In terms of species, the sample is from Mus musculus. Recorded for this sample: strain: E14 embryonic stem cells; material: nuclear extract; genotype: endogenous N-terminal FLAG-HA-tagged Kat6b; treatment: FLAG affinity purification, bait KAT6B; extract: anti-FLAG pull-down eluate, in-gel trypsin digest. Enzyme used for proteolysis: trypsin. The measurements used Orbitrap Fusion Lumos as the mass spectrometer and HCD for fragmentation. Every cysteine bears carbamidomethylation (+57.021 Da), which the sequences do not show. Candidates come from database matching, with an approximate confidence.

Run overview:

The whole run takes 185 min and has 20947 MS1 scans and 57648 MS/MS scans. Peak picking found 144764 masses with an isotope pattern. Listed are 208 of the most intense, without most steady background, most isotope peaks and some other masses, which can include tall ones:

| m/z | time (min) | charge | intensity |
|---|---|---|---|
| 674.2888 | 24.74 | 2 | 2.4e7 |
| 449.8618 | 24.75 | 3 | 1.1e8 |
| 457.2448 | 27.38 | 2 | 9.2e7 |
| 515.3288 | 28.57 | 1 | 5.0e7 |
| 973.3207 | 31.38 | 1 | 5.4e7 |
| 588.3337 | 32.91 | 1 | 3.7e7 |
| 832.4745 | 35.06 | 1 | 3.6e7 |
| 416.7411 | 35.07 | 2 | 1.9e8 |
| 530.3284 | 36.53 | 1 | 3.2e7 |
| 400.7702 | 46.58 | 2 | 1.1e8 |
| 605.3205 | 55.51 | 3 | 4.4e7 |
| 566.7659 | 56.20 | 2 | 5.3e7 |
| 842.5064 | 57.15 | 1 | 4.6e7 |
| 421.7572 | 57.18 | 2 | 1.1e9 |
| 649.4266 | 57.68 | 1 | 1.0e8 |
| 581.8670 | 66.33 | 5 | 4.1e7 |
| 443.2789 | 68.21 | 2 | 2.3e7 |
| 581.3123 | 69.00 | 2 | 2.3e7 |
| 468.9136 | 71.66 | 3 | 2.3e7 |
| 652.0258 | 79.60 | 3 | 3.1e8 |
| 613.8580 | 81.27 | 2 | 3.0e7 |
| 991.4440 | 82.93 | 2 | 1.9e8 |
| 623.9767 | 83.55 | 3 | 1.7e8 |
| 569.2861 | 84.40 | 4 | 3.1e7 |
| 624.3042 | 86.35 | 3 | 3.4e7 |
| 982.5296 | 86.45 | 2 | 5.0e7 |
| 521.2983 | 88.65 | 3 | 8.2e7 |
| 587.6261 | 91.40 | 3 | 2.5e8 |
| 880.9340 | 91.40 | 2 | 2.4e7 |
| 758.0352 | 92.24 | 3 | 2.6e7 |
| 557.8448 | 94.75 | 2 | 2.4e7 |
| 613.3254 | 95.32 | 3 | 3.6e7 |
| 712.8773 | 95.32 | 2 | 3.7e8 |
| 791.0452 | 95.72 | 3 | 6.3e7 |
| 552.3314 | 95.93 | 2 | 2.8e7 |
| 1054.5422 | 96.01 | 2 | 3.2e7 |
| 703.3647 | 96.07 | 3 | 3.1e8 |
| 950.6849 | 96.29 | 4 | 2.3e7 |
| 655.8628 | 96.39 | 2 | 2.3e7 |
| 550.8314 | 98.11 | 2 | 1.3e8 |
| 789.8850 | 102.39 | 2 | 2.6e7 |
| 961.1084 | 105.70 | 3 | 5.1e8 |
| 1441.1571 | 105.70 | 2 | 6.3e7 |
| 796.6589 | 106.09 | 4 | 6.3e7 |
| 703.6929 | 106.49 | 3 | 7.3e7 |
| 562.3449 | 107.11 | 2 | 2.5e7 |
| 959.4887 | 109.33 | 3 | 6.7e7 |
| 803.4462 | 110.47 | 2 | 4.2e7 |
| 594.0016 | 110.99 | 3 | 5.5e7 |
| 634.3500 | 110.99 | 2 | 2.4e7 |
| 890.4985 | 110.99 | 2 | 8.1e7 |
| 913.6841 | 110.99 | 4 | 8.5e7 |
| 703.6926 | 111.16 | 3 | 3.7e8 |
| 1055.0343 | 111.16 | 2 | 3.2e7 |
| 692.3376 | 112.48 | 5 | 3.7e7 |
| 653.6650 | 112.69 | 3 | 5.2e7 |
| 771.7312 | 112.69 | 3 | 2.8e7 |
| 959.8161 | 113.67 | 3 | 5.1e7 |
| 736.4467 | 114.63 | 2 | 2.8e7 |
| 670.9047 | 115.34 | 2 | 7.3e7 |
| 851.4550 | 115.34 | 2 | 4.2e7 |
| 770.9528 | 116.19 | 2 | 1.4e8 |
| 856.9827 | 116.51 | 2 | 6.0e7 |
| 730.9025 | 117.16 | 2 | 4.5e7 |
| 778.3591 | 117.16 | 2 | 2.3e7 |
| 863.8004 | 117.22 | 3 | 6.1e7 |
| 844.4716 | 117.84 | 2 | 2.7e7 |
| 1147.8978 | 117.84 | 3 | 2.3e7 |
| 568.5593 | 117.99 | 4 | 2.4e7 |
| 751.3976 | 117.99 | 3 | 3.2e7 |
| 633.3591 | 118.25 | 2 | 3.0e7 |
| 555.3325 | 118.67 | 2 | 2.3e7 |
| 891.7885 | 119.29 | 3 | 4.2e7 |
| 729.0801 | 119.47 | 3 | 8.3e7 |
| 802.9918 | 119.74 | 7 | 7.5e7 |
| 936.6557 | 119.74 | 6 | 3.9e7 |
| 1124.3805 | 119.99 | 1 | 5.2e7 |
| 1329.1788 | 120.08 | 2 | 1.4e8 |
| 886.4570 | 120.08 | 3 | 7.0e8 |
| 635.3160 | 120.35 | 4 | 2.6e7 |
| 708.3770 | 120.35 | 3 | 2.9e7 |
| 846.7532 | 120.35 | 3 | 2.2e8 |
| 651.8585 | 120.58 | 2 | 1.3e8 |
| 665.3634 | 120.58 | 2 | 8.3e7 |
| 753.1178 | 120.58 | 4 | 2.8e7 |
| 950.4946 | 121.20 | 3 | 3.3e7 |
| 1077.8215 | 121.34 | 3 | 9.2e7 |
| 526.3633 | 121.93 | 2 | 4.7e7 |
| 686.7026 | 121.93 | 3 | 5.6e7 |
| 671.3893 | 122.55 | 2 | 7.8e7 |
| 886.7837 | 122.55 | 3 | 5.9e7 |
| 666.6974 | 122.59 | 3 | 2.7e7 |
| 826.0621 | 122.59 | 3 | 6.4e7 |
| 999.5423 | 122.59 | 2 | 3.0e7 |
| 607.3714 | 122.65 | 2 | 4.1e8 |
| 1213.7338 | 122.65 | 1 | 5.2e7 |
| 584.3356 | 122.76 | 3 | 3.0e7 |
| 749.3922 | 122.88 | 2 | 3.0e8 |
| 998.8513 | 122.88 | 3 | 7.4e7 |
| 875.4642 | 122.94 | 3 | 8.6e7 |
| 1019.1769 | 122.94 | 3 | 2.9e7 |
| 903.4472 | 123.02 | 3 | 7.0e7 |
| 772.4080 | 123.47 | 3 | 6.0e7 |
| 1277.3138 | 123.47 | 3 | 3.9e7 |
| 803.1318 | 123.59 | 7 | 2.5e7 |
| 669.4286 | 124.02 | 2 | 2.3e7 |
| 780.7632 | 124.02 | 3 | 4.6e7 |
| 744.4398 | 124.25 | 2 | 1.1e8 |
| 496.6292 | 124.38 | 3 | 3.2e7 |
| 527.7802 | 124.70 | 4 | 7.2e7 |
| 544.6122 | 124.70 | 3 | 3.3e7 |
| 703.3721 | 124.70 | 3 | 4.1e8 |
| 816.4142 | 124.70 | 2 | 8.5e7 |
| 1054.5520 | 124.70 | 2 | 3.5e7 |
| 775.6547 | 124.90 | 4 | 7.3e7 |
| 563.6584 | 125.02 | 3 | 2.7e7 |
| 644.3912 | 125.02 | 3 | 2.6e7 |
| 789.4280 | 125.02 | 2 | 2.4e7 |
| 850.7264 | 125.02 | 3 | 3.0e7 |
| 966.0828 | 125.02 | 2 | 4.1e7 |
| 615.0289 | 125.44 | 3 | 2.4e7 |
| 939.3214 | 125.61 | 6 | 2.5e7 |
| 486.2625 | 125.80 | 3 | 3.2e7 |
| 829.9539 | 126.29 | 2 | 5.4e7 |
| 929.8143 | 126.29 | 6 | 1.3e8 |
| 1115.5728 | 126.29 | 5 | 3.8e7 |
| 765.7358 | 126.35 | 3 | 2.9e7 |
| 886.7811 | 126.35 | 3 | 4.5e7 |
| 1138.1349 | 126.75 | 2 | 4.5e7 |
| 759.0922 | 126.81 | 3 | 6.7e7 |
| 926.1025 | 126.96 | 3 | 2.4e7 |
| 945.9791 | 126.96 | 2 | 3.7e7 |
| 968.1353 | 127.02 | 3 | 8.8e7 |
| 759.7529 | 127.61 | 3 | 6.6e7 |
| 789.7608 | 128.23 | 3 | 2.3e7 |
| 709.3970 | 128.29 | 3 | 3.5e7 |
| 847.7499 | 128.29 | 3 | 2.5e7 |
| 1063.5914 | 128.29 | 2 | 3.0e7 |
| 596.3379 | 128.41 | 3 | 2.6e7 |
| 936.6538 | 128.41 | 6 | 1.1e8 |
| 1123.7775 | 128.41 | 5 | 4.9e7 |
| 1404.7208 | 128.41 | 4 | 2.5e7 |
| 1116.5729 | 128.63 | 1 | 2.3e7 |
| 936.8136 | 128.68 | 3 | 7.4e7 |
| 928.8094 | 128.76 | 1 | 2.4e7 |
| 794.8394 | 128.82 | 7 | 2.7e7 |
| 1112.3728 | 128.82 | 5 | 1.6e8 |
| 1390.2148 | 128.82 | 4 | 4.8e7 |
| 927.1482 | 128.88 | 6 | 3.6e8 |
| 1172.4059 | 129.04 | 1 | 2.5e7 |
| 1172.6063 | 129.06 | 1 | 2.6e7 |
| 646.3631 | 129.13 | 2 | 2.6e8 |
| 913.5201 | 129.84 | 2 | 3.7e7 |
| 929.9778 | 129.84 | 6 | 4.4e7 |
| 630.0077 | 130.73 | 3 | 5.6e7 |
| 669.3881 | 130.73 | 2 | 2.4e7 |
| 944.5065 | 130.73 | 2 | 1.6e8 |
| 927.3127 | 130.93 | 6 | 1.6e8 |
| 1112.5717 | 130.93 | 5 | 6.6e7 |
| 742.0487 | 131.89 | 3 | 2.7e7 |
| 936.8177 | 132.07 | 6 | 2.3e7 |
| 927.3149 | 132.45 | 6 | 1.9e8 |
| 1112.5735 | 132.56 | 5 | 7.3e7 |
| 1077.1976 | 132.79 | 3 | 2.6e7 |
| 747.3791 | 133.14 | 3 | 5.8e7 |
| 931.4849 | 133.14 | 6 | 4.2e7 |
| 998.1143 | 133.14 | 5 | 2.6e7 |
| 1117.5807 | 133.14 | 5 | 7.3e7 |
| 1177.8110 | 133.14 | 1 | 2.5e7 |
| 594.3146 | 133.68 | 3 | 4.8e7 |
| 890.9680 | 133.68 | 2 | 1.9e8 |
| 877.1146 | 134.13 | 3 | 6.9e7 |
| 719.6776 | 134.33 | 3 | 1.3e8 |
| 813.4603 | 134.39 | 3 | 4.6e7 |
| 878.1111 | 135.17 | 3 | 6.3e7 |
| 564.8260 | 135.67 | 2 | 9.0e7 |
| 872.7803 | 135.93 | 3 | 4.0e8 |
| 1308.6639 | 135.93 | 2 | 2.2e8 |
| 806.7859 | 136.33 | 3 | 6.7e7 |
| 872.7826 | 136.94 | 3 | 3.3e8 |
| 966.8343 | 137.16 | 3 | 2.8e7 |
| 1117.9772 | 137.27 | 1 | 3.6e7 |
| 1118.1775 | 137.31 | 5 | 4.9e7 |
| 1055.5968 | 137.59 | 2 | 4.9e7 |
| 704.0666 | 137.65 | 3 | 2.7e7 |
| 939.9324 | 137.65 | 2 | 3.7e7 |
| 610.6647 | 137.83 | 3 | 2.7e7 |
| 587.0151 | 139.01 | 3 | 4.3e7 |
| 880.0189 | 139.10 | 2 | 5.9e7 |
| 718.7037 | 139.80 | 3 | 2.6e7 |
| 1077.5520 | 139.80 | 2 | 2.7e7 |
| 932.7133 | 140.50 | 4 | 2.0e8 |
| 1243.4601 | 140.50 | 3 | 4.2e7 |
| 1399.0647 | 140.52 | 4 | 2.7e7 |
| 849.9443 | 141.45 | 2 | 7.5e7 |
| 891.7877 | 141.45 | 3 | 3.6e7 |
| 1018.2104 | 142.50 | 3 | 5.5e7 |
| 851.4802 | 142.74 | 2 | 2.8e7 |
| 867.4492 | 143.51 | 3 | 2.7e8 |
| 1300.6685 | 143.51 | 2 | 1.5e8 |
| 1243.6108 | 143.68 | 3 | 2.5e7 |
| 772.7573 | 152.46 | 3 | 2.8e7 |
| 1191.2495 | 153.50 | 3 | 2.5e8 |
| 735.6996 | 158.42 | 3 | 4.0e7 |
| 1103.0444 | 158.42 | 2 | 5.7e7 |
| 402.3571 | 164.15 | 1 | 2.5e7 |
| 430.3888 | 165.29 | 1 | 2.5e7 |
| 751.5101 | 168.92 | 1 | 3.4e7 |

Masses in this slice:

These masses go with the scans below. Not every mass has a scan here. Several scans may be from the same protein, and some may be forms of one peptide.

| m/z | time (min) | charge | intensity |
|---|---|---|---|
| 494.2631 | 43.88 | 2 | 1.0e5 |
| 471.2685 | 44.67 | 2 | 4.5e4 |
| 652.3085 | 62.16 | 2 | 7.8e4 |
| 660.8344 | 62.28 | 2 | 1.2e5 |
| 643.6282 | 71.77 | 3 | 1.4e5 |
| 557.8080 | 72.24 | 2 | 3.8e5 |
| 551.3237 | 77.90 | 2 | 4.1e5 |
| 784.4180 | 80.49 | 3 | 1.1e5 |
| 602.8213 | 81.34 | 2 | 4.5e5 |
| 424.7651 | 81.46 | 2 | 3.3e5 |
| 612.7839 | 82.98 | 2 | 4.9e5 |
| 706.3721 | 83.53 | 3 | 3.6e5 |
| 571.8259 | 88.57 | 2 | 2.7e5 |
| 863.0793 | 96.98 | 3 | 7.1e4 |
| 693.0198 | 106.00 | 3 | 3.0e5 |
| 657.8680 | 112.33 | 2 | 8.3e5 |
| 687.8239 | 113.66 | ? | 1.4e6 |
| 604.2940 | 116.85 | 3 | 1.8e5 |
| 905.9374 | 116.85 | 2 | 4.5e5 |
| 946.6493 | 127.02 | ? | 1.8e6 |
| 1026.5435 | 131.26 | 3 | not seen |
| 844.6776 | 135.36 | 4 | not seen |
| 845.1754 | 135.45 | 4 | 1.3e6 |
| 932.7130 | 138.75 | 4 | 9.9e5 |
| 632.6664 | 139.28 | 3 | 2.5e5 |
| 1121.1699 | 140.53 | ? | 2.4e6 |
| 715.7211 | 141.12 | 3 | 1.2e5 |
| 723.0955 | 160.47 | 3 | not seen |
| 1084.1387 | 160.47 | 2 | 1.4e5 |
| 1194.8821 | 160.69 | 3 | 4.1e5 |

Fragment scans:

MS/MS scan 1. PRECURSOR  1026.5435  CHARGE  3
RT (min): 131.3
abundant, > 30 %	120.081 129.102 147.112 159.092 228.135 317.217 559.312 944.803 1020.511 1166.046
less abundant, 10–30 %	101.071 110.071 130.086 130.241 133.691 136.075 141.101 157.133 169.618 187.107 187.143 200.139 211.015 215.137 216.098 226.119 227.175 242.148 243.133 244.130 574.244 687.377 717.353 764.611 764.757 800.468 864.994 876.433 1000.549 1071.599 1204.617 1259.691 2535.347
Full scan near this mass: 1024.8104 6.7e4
Candidates, best first:
- TTDKLQEFLQTLKDDDLASLLQNQAVK selected as M+2 (90%)
Explained peaks:
| m/z | ion |
|---|---|
| 101.071 | Imm-Q |
| 120.081 | Imm-F |
| 129.102 | y1-H2O |
| 130.086 | y1-NH3 |
| 147.112 | y1 |
| 317.217 | y3 |
| 559.312 | b5 |
| 687.377 | b6 |
| 800.468 | y7 |
| 1000.549 | y18++ |
| 1071.599 | y10 |
| 1204.617 | b10 |

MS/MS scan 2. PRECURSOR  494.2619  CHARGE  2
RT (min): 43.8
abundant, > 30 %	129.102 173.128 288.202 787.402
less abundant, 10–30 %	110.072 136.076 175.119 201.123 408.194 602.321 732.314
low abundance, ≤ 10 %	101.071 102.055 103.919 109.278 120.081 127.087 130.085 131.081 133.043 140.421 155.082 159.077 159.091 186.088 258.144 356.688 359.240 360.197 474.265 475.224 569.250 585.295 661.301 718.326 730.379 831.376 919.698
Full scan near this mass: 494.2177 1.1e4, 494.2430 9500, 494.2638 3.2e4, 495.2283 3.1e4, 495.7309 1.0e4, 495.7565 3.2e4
Candidates, best first:
- SLGQQADIR (99%)
Explained peaks:
| m/z | ion |
|---|---|
| 101.071 | Imm-Q |
| 173.128 | a2 |
| 175.119 | y1 |
| 186.088 | int. GQ |
| 201.123 | b2 |
| 258.144 | b3 |
| 288.202 | y2 |
| 356.688 | y6-H2O++ |
| 474.265 | y4 |
| 585.295 | b6 |
| 602.321 | y5 |
| 730.379 | y6 |
| 787.402 | y7 |

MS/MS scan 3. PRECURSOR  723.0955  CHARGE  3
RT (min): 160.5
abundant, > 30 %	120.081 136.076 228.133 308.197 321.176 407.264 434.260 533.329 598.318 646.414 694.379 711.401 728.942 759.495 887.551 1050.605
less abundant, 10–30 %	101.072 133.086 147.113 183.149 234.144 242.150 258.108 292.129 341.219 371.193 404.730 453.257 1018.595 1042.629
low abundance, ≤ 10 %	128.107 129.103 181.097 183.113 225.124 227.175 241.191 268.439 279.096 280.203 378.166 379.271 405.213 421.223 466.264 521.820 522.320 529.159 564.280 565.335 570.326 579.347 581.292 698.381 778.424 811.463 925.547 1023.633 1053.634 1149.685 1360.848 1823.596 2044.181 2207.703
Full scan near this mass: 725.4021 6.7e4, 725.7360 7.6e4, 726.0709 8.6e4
Candidates, best first:
- LNLQEIPPLVYQLLVLSSK (99%)
Explained peaks:
| m/z | ion |
|---|---|
| 101.072 | Imm-Q |
| 129.103 | y1-H2O |
| 136.076 | Imm-Y |
| 147.113 | y1 |
| 227.175 | int. LL |
| 228.133 | b2 |
| 234.144 | y2 |
| 242.150 | int. LQ |
| 258.108 | int. QE |
| 292.129 | int. YQ |
| 308.197 | int. IPP |
| 321.176 | y3 |
| 341.219 | b3 |
| 371.193 | int. LQE |
| 405.213 | int. YQL |
| 407.264 | int. PPLV |
| 434.260 | y4 |
| 533.329 | y5 |
| 570.326 | a5 |
| 581.292 | b5-NH3 |
| 598.318 | b5 |
| 646.414 | y6 |
| 694.379 | b6-NH3 |
| 698.381 | int. PPLVYQ |
| 711.401 | b6 |
| 728.942 | y13++ |
| 759.495 | y7 |
| 887.551 | y8 |
| 1018.595 | b9 |
| 1050.605 | y9 |
| 1149.685 | y10 |

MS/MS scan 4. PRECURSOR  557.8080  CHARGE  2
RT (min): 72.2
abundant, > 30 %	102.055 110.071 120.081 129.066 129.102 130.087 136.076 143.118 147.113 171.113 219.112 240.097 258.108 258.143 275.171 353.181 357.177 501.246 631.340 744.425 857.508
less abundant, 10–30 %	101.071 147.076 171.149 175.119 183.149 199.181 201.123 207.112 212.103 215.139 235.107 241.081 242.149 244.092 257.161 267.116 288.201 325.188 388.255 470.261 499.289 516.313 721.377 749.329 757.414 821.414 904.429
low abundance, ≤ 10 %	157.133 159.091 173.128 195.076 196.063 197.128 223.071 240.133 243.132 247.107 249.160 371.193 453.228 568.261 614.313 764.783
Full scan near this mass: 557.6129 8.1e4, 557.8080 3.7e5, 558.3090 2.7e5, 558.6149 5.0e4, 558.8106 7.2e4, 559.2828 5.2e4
Candidates, best first:
- EQLLDQLQK (99%)
Explained peaks:
| m/z | ion |
|---|---|
| 101.071 | Imm-Q |
| 102.055 | a1 |
| 129.102 | y1-H2O |
| 130.087 | y1-NH3 |
| 147.113 | y1 |
| 240.097 | b2-H2O |
| 241.081 | b2-NH3 |
| 242.149 | int. QL |
| 244.092 | int. DQ |
| 257.161 | y2-H2O |
| 258.108 | b2 |
| 258.143 | y2-NH3 |
| 275.171 | y2 |
| 353.181 | b3-H2O |
| 357.177 | int. LDQ |
| 371.193 | b3 |
| 388.255 | y3 |
| 470.261 | int. QLLD |
| 499.289 | y4-NH3 |
| 516.313 | y4 |
| 614.313 | y5-NH3 |
| 631.340 | y5 |
| 744.425 | y6 |
| 857.508 | y7 |

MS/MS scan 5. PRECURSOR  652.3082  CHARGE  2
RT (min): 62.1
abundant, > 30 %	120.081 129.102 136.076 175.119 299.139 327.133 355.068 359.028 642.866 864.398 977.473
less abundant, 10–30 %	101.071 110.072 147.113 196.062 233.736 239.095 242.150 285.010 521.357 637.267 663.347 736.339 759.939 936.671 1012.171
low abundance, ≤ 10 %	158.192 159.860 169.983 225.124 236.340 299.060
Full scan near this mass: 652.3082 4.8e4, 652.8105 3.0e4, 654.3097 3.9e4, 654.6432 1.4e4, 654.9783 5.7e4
Candidates, best first:
- YYLQVCQSSR (99%)
Explained peaks:
| m/z | ion |
|---|---|
| 101.071 | Imm-Q |
| 136.076 | Imm-Y |
| 175.119 | y1 |
| 242.150 | int. LQ |
| 299.139 | a2 |
| 327.133 | b2 |
| 637.267 | y5 |
| 736.339 | y6 |
| 864.398 | y7 |
| 977.473 | y8 |

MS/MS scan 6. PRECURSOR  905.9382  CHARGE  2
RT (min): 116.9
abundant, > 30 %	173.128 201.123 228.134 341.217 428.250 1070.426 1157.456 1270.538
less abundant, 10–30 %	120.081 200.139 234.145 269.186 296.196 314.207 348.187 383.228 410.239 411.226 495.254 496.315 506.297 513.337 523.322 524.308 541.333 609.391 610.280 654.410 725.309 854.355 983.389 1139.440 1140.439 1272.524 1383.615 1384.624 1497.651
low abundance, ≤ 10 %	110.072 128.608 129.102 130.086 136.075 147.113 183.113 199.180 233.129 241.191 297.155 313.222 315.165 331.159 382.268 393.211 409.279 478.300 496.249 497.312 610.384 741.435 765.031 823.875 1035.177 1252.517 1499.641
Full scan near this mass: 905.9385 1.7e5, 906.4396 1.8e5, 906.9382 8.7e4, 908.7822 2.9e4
Candidates, best first:
- SLLNLLSSEEDDFNSK (99%)
Explained peaks:
| m/z | ion |
|---|---|
| 120.081 | Imm-F |
| 129.102 | y1-H2O |
| 130.086 | y1-NH3 |
| 147.113 | y1 |
| 173.128 | a2 |
| 183.113 | b2-H2O |
| 200.139 | int. LN-CO |
| 201.123 | b2 |
| 228.134 | int. LN |
| 234.145 | y2 |
| 296.196 | b3-H2O |
| 314.207 | b3 |
| 331.159 | y3-NH3 |
| 341.217 | int. LLN |
| 348.187 | y3 |
| 410.239 | b4-H2O |
| 411.226 | b4-NH3 |
| 428.250 | b4 |
| 495.254 | y4 |
| 513.337 | a5 |
| 523.322 | b5-H2O |
| 524.308 | b5-NH3 |
| 541.333 | b5 |
| 610.280 | y5 |
| 654.410 | b6 |
| 725.309 | y6 |
| 854.355 | y7 |
| 983.389 | y8 |
| 1070.426 | y9 |
| 1139.440 | y10-H2O |
| 1140.439 | y10-NH3 |
| 1157.456 | y10 |
| 1252.517 | y11-H2O |
| 1270.538 | y11 |
| 1383.615 | y12 |
| 1384.624 | y12 isotope |

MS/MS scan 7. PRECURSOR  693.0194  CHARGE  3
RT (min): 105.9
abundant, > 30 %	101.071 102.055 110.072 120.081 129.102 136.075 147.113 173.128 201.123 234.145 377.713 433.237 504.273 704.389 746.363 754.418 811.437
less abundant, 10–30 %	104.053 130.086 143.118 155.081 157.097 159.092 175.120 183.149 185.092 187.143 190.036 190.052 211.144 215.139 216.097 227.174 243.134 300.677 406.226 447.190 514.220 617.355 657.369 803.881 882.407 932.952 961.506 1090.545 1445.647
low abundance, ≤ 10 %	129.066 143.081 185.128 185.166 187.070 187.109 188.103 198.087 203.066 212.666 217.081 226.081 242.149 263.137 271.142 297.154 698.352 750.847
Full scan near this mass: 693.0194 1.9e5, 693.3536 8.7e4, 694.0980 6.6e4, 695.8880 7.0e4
Candidates, best first:
- VSQISDMILEEQSLAAQSK (99%)
Explained peaks:
| m/z | ion |
|---|---|
| 101.071 | Imm-Q |
| 102.055 | Imm-E |
| 104.053 | Imm-M |
| 129.102 | y1-H2O |
| 130.086 | y1-NH3 |
| 147.113 | y1 |
| 187.109 | b2 |
| 234.145 | y2 |
| 297.154 | b3-H2O |
| 433.237 | y4 |
| 504.273 | y5 |
| 617.355 | y6 |
| 704.389 | y7 |
| 961.506 | y9 |
| 1090.545 | y10 |

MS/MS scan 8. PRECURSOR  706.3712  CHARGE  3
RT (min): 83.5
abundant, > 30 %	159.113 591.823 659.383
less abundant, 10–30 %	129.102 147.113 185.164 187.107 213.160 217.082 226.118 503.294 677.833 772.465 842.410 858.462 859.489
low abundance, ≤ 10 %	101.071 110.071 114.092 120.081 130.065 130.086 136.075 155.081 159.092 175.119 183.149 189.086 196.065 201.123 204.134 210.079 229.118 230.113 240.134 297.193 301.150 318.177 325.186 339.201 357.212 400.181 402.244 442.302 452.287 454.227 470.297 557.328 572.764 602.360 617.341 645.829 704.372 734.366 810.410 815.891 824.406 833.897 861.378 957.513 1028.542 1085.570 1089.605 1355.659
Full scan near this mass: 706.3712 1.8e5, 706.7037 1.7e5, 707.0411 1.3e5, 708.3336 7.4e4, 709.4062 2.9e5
Candidates, best first:
- VLGSLPSSQCTQSIGVTQVR (99%)
Explained peaks:
| m/z | ion |
|---|---|
| 101.071 | Imm-Q |
| 175.119 | y1 |
| 185.164 | a2 |
| 213.160 | b2 |
| 339.201 | b4-H2O |
| 357.212 | b4 |
| 400.181 | int. PSSQ |
| 402.244 | y3 |
| 442.302 | a5 |
| 452.287 | b5-H2O |
| 470.297 | b5 |
| 503.294 | y4 |
| 602.360 | y5 |
| 659.383 | y6 |
| 772.465 | y7 |
| 815.891 | y15-NH3++ |
| 824.406 | y15++ |
| 859.489 | y8 |

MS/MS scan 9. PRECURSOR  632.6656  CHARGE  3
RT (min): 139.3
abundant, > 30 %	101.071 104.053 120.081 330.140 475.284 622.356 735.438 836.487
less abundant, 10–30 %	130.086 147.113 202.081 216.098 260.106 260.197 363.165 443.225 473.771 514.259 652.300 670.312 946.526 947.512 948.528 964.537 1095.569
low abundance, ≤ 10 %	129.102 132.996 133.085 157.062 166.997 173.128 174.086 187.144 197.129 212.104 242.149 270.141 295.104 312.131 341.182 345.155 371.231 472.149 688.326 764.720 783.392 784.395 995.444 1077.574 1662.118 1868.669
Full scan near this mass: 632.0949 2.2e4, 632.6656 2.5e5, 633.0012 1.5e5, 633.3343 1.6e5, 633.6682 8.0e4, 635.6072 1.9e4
Candidates, best first:
- NSQLASSIMQTLFSQLK (99%)
Explained peaks:
| m/z | ion |
|---|---|
| 101.071 | Imm-Q |
| 104.053 | Imm-M |
| 120.081 | Imm-F |
| 129.102 | y1-H2O |
| 130.086 | y1-NH3 |
| 147.113 | y1 |
| 174.086 | a2 |
| 202.081 | b2 |
| 216.098 | int. SQ |
| 242.149 | int. QL |
| 260.106 | int. MQ |
| 260.197 | y2 |
| 312.131 | b3-H2O |
| 330.140 | b3 |
| 345.155 | int. FSQ-H2O |
| 363.165 | int. FSQ |
| 371.231 | y3-NH3 |
| 443.225 | b4 |
| 473.771 | y8-H2O++ |
| 475.284 | y4 |
| 514.259 | b5 |
| 622.356 | y5 |
| 670.312 | b7-H2O |
| 688.326 | b7 |
| 735.438 | y6 |
| 783.392 | b8-H2O |
| 836.487 | y7 |
| 946.526 | y8-H2O |
| 947.512 | y8-NH3 |
| 964.537 | y8 |
| 1077.574 | y9-H2O |

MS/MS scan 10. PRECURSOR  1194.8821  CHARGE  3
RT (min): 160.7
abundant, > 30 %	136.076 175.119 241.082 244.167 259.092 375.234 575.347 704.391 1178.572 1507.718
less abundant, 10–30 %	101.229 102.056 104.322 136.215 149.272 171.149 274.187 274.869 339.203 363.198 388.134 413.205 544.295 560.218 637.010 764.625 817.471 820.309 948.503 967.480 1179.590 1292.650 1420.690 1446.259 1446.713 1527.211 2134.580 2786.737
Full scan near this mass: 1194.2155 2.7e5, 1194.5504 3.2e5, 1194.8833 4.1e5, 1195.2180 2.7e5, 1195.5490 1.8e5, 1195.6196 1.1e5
Candidates, best first:
- VVPLQQGDEGEEEEEELYSELDDMLESITVR selected as M+2 (80%)
Explained peaks:
| m/z | ion |
|---|---|
| 102.056 | Imm-E |
| 136.076 | Imm-Y |
| 171.149 | a2 |
| 175.119 | y1 |
| 241.082 | int. EE-H2O |
| 259.092 | int. EE |
| 274.187 | y2 |
| 339.203 | int. PLQ |
| 375.234 | y3 |
| 388.134 | int. EEE |
| 575.347 | y5 |
| 704.391 | y6 |
| 817.471 | y7 |
| 948.503 | y8 |
| 1178.572 | y10 |
| 1420.690 | y12 |
| 1507.718 | y13 |

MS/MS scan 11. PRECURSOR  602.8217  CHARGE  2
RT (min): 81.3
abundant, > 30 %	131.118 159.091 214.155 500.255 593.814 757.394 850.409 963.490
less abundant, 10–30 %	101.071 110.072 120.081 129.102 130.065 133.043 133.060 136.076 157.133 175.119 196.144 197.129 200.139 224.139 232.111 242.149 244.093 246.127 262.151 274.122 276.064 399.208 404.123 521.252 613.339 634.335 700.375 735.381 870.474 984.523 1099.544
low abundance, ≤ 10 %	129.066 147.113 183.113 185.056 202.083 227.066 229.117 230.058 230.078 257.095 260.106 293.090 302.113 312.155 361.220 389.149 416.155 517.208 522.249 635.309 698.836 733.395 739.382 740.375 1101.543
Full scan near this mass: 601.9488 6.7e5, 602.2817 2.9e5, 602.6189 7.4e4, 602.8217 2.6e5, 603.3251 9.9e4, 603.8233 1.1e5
Candidates, best first:
- QLIDTLCSVR (99%)
Explained peaks:
| m/z | ion |
|---|---|
| 101.071 | a1 |
| 133.043 | Imm-C(cam) |
| 175.119 | y1 |
| 214.155 | a2 |
| 224.139 | b2-H2O |
| 242.149 | b2 |
| 361.220 | y3 |
| 521.252 | y4 |
| 593.814 | parent-H2O++ |
| 634.335 | y5 |
| 735.381 | y6 |
| 850.409 | y7 |
| 963.490 | y8 |

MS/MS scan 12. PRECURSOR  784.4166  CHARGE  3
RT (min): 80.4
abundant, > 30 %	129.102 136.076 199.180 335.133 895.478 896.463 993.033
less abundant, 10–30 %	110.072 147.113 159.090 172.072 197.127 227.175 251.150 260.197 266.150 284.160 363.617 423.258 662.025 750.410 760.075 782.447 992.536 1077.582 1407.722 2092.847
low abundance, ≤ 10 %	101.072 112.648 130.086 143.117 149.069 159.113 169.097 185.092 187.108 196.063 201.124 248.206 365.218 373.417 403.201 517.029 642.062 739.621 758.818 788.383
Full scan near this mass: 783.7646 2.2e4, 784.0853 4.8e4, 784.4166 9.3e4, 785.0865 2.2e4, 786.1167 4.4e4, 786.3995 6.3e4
Candidates, best first:
- LINGYPSVVNADNKNTQVYLK selected as M+1 (80%)
- LIN[Deamidated]GYPSVVNADNKNTQVYLK (10%)
Deamidation and a 13C precursor both add about 1 Da.
Explained peaks for the leading candidate:
| m/z | ion |
|---|---|
| 101.072 | Imm-Q |
| 129.102 | y1-H2O |
| 130.086 | y1-NH3 |
| 136.076 | Imm-Y |
| 147.113 | y1 |
| 199.180 | a2 |
| 227.175 | b2 |
| 260.197 | y2 |
| 266.150 | int. PSV-H2O |
| 284.160 | int. PSV |
| 335.133 | int. NGY |
| 423.258 | y3 |
| 895.478 | y16++ |
| 1407.722 | y12 |

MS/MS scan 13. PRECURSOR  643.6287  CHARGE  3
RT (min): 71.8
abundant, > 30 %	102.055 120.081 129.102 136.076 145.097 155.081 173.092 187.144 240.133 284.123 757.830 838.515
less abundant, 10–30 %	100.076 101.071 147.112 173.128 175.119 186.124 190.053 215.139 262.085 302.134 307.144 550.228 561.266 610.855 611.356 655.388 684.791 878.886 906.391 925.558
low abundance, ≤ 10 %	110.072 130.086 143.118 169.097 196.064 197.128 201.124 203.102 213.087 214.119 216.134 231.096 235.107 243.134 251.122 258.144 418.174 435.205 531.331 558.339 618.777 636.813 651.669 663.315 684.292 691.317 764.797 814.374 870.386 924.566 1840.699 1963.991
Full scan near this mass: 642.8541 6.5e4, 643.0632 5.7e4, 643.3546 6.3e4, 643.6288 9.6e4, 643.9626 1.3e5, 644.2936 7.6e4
Candidates, best first:
- ATELFMDSKNELDQCK (99%)
Explained peaks:
| m/z | ion |
|---|---|
| 101.071 | Imm-Q |
| 102.055 | Imm-E |
| 120.081 | Imm-F |
| 129.102 | y1-H2O |
| 130.086 | y1-NH3 |
| 145.097 | a2 |
| 147.112 | y1 |
| 155.081 | b2-H2O |
| 173.092 | b2 |
| 284.123 | b3-H2O |
| 302.134 | b3 |
| 307.144 | y2 |
| 418.174 | y3-NH3 |
| 435.205 | y3 |
| 550.228 | y4 |
| 561.266 | y9++ |
| 618.777 | y10++ |
| 663.315 | y5 |
| 684.292 | y11++ |
| 757.830 | y12++ |
| 814.374 | y13++ |
| 870.386 | y14-NH3++ |
| 878.886 | y14++ |
| 906.391 | y7 |

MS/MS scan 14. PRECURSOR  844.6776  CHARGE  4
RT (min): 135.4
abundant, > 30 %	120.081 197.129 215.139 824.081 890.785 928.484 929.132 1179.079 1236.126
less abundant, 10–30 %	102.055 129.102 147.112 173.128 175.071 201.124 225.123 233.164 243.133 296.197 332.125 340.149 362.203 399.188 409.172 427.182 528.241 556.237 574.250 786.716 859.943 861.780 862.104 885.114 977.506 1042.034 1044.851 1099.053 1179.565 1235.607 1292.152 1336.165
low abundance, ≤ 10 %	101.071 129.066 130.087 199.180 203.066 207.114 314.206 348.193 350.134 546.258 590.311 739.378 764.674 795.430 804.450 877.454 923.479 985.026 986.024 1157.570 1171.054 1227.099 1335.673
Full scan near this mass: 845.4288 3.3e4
Candidates, best first:
- EIDSFLSILCNNLHELRENTVSSLVESQK selected as M+1 (99%)
Explained peaks:
| m/z | ion |
|---|---|
| 101.071 | Imm-Q |
| 102.055 | a1 |
| 120.081 | Imm-F |
| 129.102 | y1-H2O |
| 130.087 | y1-NH3 |
| 147.112 | y1 |
| 173.128 | int. LS-CO |
| 175.071 | int. SS |
| 201.124 | int. LS |
| 203.066 | int. DS |
| 215.139 | a2 |
| 225.123 | b2-H2O |
| 243.133 | b2 |
| 296.197 | int. LSI-H2O |
| 314.206 | int. LSI |
| 332.125 | int. DSF-H2O |
| 340.149 | b3-H2O |
| 348.193 | int. SFL |
| 350.134 | int. DSF |
| 362.203 | y3 |
| 427.182 | b4-H2O |
| 574.250 | b5-H2O |
| 590.311 | y5 |
| 795.430 | y14++ |
| 824.081 | y21+++ |
| 859.943 | y15++ |
| 861.780 | y22+++ |
| 877.454 | y8 |
| 890.785 | y23+++ |
| 928.484 | y16++ |
| 929.132 | b24+++ |
| 977.506 | y25+++ |
| 985.026 | y17++ |
| 1042.034 | y18++ |
| 1044.851 | y27+++ |
| 1099.053 | y19++ |
| 1179.079 | y20++ |
| 1227.099 | y21-NH3++ |
| 1235.607 | y21++ |
| 1292.152 | y22++ |
| 1335.673 | y23++ |
| 1336.165 | y23++ isotope |

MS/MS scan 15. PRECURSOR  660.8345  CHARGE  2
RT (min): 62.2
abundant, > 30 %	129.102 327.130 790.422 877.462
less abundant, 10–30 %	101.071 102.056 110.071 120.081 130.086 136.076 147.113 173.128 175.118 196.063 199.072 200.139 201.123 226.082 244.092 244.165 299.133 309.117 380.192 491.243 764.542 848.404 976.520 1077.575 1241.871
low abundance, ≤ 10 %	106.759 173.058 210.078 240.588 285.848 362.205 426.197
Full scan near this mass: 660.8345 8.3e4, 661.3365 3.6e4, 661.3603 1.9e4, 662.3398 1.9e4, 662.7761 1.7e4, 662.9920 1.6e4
Candidates, best first:
- ENTVSSLVESQK (99%)
Explained peaks:
| m/z | ion |
|---|---|
| 101.071 | Imm-Q |
| 102.056 | a1 |
| 129.102 | y1-H2O |
| 130.086 | y1-NH3 |
| 147.113 | y1 |
| 173.128 | int. TV-CO |
| 201.123 | int. TV |
| 226.082 | b2-H2O |
| 244.092 | b2 |
| 327.130 | b3-H2O |
| 362.205 | y3 |
| 426.197 | b4-H2O |
| 491.243 | y4 |
| 790.422 | y7 |
| 877.462 | y8 |
| 976.520 | y9 |
| 1077.575 | y10 |

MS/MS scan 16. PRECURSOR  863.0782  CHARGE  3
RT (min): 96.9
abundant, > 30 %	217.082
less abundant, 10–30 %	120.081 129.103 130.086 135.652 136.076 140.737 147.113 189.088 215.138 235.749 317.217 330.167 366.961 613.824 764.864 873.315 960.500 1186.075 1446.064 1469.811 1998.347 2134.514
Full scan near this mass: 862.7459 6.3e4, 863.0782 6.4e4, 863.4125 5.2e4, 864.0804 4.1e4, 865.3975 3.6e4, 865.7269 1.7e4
Candidates, best first:
- SELEDFELDKSADFSQNTNVGIK selected as M+1 (60%)
Explained peaks:
| m/z | ion |
|---|---|
| 120.081 | Imm-F |
| 129.103 | y1-H2O |
| 130.086 | y1-NH3 |
| 147.113 | y1 |
| 189.088 | a2 |
| 217.082 | b2 |
| 317.217 | y3 |
| 330.167 | b3 |
| 960.500 | y9 |

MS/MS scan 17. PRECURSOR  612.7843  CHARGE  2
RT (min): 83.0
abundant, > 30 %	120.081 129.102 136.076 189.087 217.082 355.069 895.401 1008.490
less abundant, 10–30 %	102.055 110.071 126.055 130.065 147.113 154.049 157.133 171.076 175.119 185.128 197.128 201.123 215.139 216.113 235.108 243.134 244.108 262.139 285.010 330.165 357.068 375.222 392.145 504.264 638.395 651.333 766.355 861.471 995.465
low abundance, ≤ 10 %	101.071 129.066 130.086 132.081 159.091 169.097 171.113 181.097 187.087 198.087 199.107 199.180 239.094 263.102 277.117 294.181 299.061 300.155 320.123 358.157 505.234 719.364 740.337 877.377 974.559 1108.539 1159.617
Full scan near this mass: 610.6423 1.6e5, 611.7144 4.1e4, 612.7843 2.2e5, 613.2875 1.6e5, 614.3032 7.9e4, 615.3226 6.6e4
Candidates, best first:
- SELEDFELDK (99%)
Explained peaks:
| m/z | ion |
|---|---|
| 102.055 | Imm-E |
| 120.081 | Imm-F |
| 129.102 | y1-H2O |
| 130.086 | y1-NH3 |
| 147.113 | y1 |
| 189.087 | a2 |
| 215.139 | int. EL-CO |
| 217.082 | b2 |
| 235.108 | int. DF-CO |
| 243.134 | int. EL |
| 262.139 | y2 |
| 263.102 | int. DF |
| 277.117 | int. FE |
| 330.165 | b3 |
| 358.157 | int. LED |
| 375.222 | y3 |
| 392.145 | int. EDF |
| 504.264 | y4 |
| 651.333 | y5 |
| 766.355 | y6 |
| 895.401 | y7 |
| 1008.490 | y8 |

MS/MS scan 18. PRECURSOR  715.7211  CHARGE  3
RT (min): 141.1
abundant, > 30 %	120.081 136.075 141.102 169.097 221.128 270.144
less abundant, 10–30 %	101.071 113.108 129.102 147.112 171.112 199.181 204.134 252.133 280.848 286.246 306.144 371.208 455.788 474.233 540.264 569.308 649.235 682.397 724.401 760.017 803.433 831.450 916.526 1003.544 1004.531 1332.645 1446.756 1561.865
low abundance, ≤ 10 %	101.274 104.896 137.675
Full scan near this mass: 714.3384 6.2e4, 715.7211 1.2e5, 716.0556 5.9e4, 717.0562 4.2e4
Candidates, best first:
- [Delta:H(2)C(2)]-AATFGLILDDVSLTHLTFGK (35%)
Explained peaks:
| m/z | ion |
|---|---|
| 120.081 | Imm-F |
| 129.102 | y1-H2O |
| 141.102 | a2 |
| 147.112 | y1 |
| 169.097 | b2 |
| 171.112 | int. GL |
| 204.134 | y2 |
| 252.133 | b3-H2O |
| 270.144 | b3 |
| 306.144 | int. TFG |
| 474.233 | b5 |
| 569.308 | b6-H2O |
| 682.397 | b7-H2O |
| 803.433 | y7 |
| 916.526 | y8 |

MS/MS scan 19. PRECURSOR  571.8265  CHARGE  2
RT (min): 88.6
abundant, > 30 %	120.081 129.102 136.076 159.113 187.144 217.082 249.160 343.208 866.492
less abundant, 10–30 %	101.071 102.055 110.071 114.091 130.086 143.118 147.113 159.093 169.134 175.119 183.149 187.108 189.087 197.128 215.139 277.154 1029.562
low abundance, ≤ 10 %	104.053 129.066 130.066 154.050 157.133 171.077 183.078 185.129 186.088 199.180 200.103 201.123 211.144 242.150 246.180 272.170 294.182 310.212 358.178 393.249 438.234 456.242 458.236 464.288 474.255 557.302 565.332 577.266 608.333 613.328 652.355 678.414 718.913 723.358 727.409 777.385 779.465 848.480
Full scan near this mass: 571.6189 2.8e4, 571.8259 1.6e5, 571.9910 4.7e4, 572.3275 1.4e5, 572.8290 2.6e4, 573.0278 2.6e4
Candidates, best first:
- IYSTLTAFVK (99%)
Explained peaks:
| m/z | ion |
|---|---|
| 120.081 | Imm-F |
| 129.102 | y1-H2O |
| 130.086 | y1-NH3 |
| 136.076 | Imm-Y |
| 147.113 | y1 |
| 246.180 | y2 |
| 249.160 | a2 |
| 277.154 | b2 |
| 393.249 | y3 |
| 464.288 | y4 |
| 565.332 | y5 |
| 678.414 | y6 |
| 779.465 | y7 |
| 848.480 | y8-H2O |
| 866.492 | y8 |
| 1029.562 | y9 |

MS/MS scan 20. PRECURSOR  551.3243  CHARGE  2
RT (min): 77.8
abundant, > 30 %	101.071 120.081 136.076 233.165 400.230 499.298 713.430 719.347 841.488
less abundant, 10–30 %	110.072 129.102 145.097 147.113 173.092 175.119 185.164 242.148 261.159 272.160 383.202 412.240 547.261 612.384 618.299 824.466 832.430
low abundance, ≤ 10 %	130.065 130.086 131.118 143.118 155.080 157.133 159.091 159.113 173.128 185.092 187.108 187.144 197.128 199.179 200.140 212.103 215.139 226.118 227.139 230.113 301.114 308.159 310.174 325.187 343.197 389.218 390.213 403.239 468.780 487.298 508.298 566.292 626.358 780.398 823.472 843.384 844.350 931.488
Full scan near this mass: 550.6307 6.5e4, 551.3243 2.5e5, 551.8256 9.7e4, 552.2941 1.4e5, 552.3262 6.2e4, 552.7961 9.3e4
Candidates, best first:
- FLQTLVPQR (99%)
Explained peaks:
| m/z | ion |
|---|---|
| 101.071 | Imm-Q |
| 120.081 | Imm-F |
| 175.119 | y1 |
| 187.144 | int. TL-CO |
| 197.128 | int. VP |
| 212.103 | int. QT-H2O |
| 215.139 | int. TL |
| 226.118 | int. PQ |
| 230.113 | int. QT |
| 233.165 | a2 |
| 242.148 | int. LQ |
| 261.159 | b2 |
| 325.187 | int. VPQ |
| 343.197 | int. LQT |
| 383.202 | y3-NH3 |
| 389.218 | b3 |
| 400.230 | y3 |
| 412.240 | y7-H2O++ |
| 468.780 | y8-H2O++ |
| 499.298 | y4 |
| 612.384 | y5 |
| 713.430 | y6 |
| 823.472 | y7-H2O |
| 824.466 | y7-NH3 |
| 841.488 | y7 |

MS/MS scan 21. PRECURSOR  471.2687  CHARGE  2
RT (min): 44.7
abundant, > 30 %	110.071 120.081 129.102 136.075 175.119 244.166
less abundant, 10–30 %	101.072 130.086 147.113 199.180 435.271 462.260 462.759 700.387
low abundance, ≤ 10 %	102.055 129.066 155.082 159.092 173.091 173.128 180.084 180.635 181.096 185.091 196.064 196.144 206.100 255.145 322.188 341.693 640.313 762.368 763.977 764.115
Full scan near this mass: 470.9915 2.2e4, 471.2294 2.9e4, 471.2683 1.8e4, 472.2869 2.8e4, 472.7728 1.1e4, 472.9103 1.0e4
Candidates, best first:
- QLQHIFR (90%)
Explained peaks:
| m/z | ion |
|---|---|
| 101.072 | a1 |
| 110.071 | Imm-H |
| 120.081 | Imm-F |
| 175.119 | y1 |
| 322.188 | y2 |
| 435.271 | y3 |
| 462.260 | parent-H2O++ |
| 462.759 | parent-NH3++ |
| 700.387 | y5 |

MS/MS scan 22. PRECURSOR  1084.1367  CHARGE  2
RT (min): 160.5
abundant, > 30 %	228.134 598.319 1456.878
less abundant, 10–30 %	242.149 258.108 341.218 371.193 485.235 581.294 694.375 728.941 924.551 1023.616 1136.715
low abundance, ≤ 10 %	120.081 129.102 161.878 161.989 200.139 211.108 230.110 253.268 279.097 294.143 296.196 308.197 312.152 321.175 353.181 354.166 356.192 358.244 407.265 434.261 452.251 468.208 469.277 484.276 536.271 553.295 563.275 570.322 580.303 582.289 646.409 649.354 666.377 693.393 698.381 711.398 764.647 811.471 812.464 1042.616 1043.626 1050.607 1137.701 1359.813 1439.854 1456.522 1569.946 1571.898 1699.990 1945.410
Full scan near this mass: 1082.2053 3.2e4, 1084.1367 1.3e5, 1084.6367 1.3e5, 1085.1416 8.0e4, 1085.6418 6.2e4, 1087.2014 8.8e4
The same neutral mass as scan 3, in a different charge state and at about the same time. The peaks in common include that scan's b3, b5, b6, y3, y4, y6, y9 and y13++.
Candidates, best first:
- LNLQEIPPLVYQLLVLSSK (99%)
Explained peaks:
| m/z | ion |
|---|---|
| 129.102 | y1-H2O |
| 200.139 | a2 |
| 211.108 | b2-NH3 |
| 228.134 | b2 |
| 242.149 | int. LQ |
| 258.108 | int. QE |
| 308.197 | int. IPP |
| 321.175 | y3 |
| 341.218 | b3 |
| 353.181 | int. LQE-H2O |
| 356.192 | int. NLQ |
| 371.193 | int. LQE |
| 407.265 | int. PPLV |
| 434.261 | y4 |
| 452.251 | b4-NH3 |
| 469.277 | b4 |
| 484.276 | int. LQEI |
| 485.235 | int. NLQE |
| 570.322 | a5 |
| 580.303 | b5-H2O |
| 581.294 | b5-NH3 |
| 598.319 | b5 |
| 646.409 | y6 |
| 693.393 | b6-H2O |
| 694.375 | b6-NH3 |
| 698.381 | int. PPLVYQ |
| 711.398 | b6 |
| 728.941 | y13++ |
| 1050.607 | y9 |
| 1359.813 | y12 |
| 1439.854 | y13-NH3 |
| 1456.878 | y13 |
| 1569.946 | y14 |

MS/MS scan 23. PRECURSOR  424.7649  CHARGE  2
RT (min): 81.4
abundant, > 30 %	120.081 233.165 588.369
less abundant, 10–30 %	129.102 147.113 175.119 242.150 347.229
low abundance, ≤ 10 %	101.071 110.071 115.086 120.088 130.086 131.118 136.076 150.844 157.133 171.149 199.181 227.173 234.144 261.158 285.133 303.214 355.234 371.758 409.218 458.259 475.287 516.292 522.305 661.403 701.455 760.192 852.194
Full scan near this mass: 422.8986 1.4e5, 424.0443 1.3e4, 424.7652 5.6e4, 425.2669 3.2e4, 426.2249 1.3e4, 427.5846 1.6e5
Candidates, best first:
- FLIQLSK (99%)
Explained peaks:
| m/z | ion |
|---|---|
| 101.071 | Imm-Q |
| 120.081 | Imm-F |
| 129.102 | y1-H2O |
| 130.086 | y1-NH3 |
| 147.113 | y1 |
| 199.181 | int. LI-CO |
| 227.173 | int. LI |
| 233.165 | a2 |
| 234.144 | y2 |
| 242.150 | int. IQ |
| 261.158 | b2 |
| 347.229 | y3 |
| 355.234 | int. LIQ |
| 458.259 | y4-NH3 |
| 475.287 | y4 |
| 588.369 | y5 |
| 701.455 | y6 |

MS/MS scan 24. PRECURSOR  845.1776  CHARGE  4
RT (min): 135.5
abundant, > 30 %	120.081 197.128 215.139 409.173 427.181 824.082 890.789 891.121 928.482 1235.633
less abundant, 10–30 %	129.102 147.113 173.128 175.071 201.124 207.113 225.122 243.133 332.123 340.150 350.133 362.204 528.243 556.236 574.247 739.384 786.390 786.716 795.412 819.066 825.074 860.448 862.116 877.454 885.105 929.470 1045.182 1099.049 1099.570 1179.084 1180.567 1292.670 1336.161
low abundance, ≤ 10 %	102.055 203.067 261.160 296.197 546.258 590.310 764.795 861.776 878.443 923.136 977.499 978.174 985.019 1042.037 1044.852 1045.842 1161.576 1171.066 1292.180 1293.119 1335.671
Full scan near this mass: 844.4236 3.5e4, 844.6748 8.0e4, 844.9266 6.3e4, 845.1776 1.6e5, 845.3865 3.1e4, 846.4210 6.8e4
Candidates, best first:
- EIDSFLSILCNNLHELRENTVSSLVESQK selected as M+3 (99%)
Explained peaks:
| m/z | ion |
|---|---|
| 102.055 | a1 |
| 120.081 | Imm-F |
| 129.102 | y1-H2O |
| 147.113 | y1 |
| 173.128 | int. LS-CO |
| 175.071 | int. SS |
| 201.124 | int. LS |
| 203.067 | int. DS |
| 215.139 | a2 |
| 225.122 | b2-H2O |
| 243.133 | b2 |
| 261.160 | int. FL |
| 332.123 | int. DSF-H2O |
| 340.150 | b3-H2O |
| 350.133 | int. DSF |
| 362.204 | y3 |
| 427.181 | b4-H2O |
| 574.247 | b5-H2O |
| 590.310 | y5 |
| 786.390 | y20+++ |
| 824.082 | y21+++ |
| 860.448 | y8-NH3 |
| 861.776 | y22+++ |
| 862.116 | y22+++ isotope |
| 877.454 | y8 |
| 890.789 | y23+++ |
| 891.121 | y23+++ isotope |
| 928.482 | y16++ |
| 977.499 | y25+++ |
| 985.019 | y17++ |
| 1042.037 | y18++ |
| 1044.852 | y27+++ |
| 1045.182 | y27+++ isotope |
| 1099.049 | y19++ |
| 1179.084 | y20++ |
| 1235.633 | y21++ |
| 1292.180 | y22++ |
| 1293.119 | b22++ |
| 1335.671 | y23++ |

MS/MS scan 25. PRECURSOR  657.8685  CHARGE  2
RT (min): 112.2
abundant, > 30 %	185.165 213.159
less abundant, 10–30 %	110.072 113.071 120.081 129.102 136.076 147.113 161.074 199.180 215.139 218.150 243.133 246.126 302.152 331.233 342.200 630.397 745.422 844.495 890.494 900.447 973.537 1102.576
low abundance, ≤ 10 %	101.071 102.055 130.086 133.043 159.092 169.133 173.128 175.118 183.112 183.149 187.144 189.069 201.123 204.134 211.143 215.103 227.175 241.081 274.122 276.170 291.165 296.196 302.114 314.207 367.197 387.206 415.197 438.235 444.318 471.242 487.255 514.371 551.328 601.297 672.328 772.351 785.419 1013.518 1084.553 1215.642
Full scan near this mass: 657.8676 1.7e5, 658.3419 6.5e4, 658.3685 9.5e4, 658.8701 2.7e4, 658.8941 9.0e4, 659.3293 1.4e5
Candidates, best first:
- VLEEVDWLIAK (99%)
Explained peaks:
| m/z | ion |
|---|---|
| 102.055 | Imm-E |
| 129.102 | y1-H2O |
| 130.086 | y1-NH3 |
| 147.113 | y1 |
| 159.092 | Imm-W |
| 185.165 | a2 |
| 199.180 | int. LI-CO |
| 201.123 | y2-NH3 |
| 213.159 | b2 |
| 215.103 | int. VD |
| 215.139 | int. LE-CO |
| 218.150 | y2 |
| 227.175 | int. LI |
| 243.133 | int. LE |
| 302.114 | int. DW |
| 314.207 | a3 |
| 331.233 | y3 |
| 342.200 | b3 |
| 415.197 | int. DWL |
| 444.318 | y4 |
| 471.242 | b4 |
| 630.397 | y5 |
| 745.422 | y6 |
| 844.495 | y7 |
| 973.537 | y8 |
| 1102.576 | y9 |

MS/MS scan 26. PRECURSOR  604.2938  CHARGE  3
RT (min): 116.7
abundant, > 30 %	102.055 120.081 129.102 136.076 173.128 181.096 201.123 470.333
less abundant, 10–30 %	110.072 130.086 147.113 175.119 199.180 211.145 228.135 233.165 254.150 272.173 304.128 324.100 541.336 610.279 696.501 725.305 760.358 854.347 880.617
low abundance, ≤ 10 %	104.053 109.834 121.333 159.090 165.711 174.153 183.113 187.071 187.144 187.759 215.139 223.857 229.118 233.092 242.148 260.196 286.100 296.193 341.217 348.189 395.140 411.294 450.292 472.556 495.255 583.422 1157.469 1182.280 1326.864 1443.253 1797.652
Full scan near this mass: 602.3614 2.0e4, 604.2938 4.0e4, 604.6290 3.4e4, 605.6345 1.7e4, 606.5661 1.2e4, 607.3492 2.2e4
Same neutral mass as scan 6, at another charge and at about the same time. Recurring here: scan 6's b5, y1, y3, y4, y5, y6, y7 and y10.
Candidates, best first:
- SLLNLLSSEEDDFNSK (99%)
Explained peaks:
| m/z | ion |
|---|---|
| 102.055 | Imm-E |
| 120.081 | Imm-F |
| 129.102 | y1-H2O |
| 130.086 | y1-NH3 |
| 147.113 | y1 |
| 173.128 | a2 |
| 183.113 | b2-H2O |
| 201.123 | b2 |
| 296.193 | b3-H2O |
| 341.217 | int. LLN |
| 348.189 | y3 |
| 495.255 | y4 |
| 541.336 | b5 |
| 610.279 | y5 |
| 725.305 | y6 |
| 854.347 | y7 |
| 1157.469 | y10 |

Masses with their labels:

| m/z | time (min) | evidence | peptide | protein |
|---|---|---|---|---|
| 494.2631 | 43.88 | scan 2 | SLGQQADIR | Fanci |
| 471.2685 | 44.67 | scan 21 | QLQHIFR | Kif11 |
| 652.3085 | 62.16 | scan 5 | YYLQVCQSSR | Fanci |
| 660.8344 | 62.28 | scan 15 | ENTVSSLVESQK | Kif11 |
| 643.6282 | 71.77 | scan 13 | ATELFMDSKNELDQCK | Kif11 |
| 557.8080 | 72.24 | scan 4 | EQLLDQLQK | Kif11 |
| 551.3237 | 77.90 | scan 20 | FLQTLVPQR | Fanci |
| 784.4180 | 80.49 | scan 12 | LINGYPSVVNADNKNTQVYLK selected as M+1 (uncertain) | Paxbp1 |
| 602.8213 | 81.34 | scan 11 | QLIDTLCSVR | Fanci |
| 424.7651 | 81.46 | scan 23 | FLIQLSK | Fanci |
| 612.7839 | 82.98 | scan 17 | SELEDFELDK | Fanci |
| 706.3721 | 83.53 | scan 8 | VLGSLPSSQCTQSIGVTQVR | Fanci |
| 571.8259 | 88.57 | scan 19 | IYSTLTAFVK | Fanci |
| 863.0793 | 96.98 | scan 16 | SELEDFELDKSADFSQNTNVGIK selected as M+1 (uncertain) | Fanci, if the peptide is right |
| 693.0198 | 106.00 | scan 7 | VSQISDMILEEQSLAAQSK | Kif11 |
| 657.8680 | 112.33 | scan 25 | VLEEVDWLIAK | Fanci |
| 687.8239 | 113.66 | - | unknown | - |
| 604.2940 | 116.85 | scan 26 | SLLNLLSSEEDDFNSK | Fanci |
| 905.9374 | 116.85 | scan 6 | SLLNLLSSEEDDFNSK | Fanci |
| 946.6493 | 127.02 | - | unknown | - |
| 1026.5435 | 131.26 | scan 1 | TTDKLQEFLQTLKDDDLASLLQNQAVK selected as M+2 | Fanci |
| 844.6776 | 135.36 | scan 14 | EIDSFLSILCNNLHELRENTVSSLVESQK selected as M+1 | Kif11 |
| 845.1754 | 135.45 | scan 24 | EIDSFLSILCNNLHELRENTVSSLVESQK selected as M+3 | Kif11 |
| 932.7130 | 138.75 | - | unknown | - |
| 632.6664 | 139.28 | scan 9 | NSQLASSIMQTLFSQLK | Fanci |
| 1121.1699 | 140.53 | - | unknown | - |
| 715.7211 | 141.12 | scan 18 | [Delta:H(2)C(2)]-AATFGLILDDVSLTHLTFGK (only a guess) | Phb1, if the peptide is right |
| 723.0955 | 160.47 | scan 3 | LNLQEIPPLVYQLLVLSSK | Fanci |
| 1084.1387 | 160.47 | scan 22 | LNLQEIPPLVYQLLVLSSK | Fanci |
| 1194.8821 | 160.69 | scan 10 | VVPLQQGDEGEEEEEELYSELDDMLESITVR selected as M+2 (uncertain) | Fanci, if the peptide is right |

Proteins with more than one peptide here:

- Scans 1, 2, 3, 5, 6, 8, 9, 11, 17, 19, 20, 22, 23, 25 and 26: 13 peptides of Fanconi anemia group I protein homolog (Fanci, Q8K368). These scans cover residues 13-39, 159-168, 205-223, 349-357, 548-567, 593-601, 615-631, 715-724, 961-976, 1091-1101, 1170-1189 and 1262-1268 of its 1330 residues. Scans 10 and 16 may belong here too.
- Scans 4, 7, 13, 14, 15, 21 and 24: 6 peptides of Kinesin-like protein KIF11 (Kif11, Q6P9P6). These scans cover residues 435-450, 599-617, 652-658, 673-701 and 944-952 of its 1052 residues.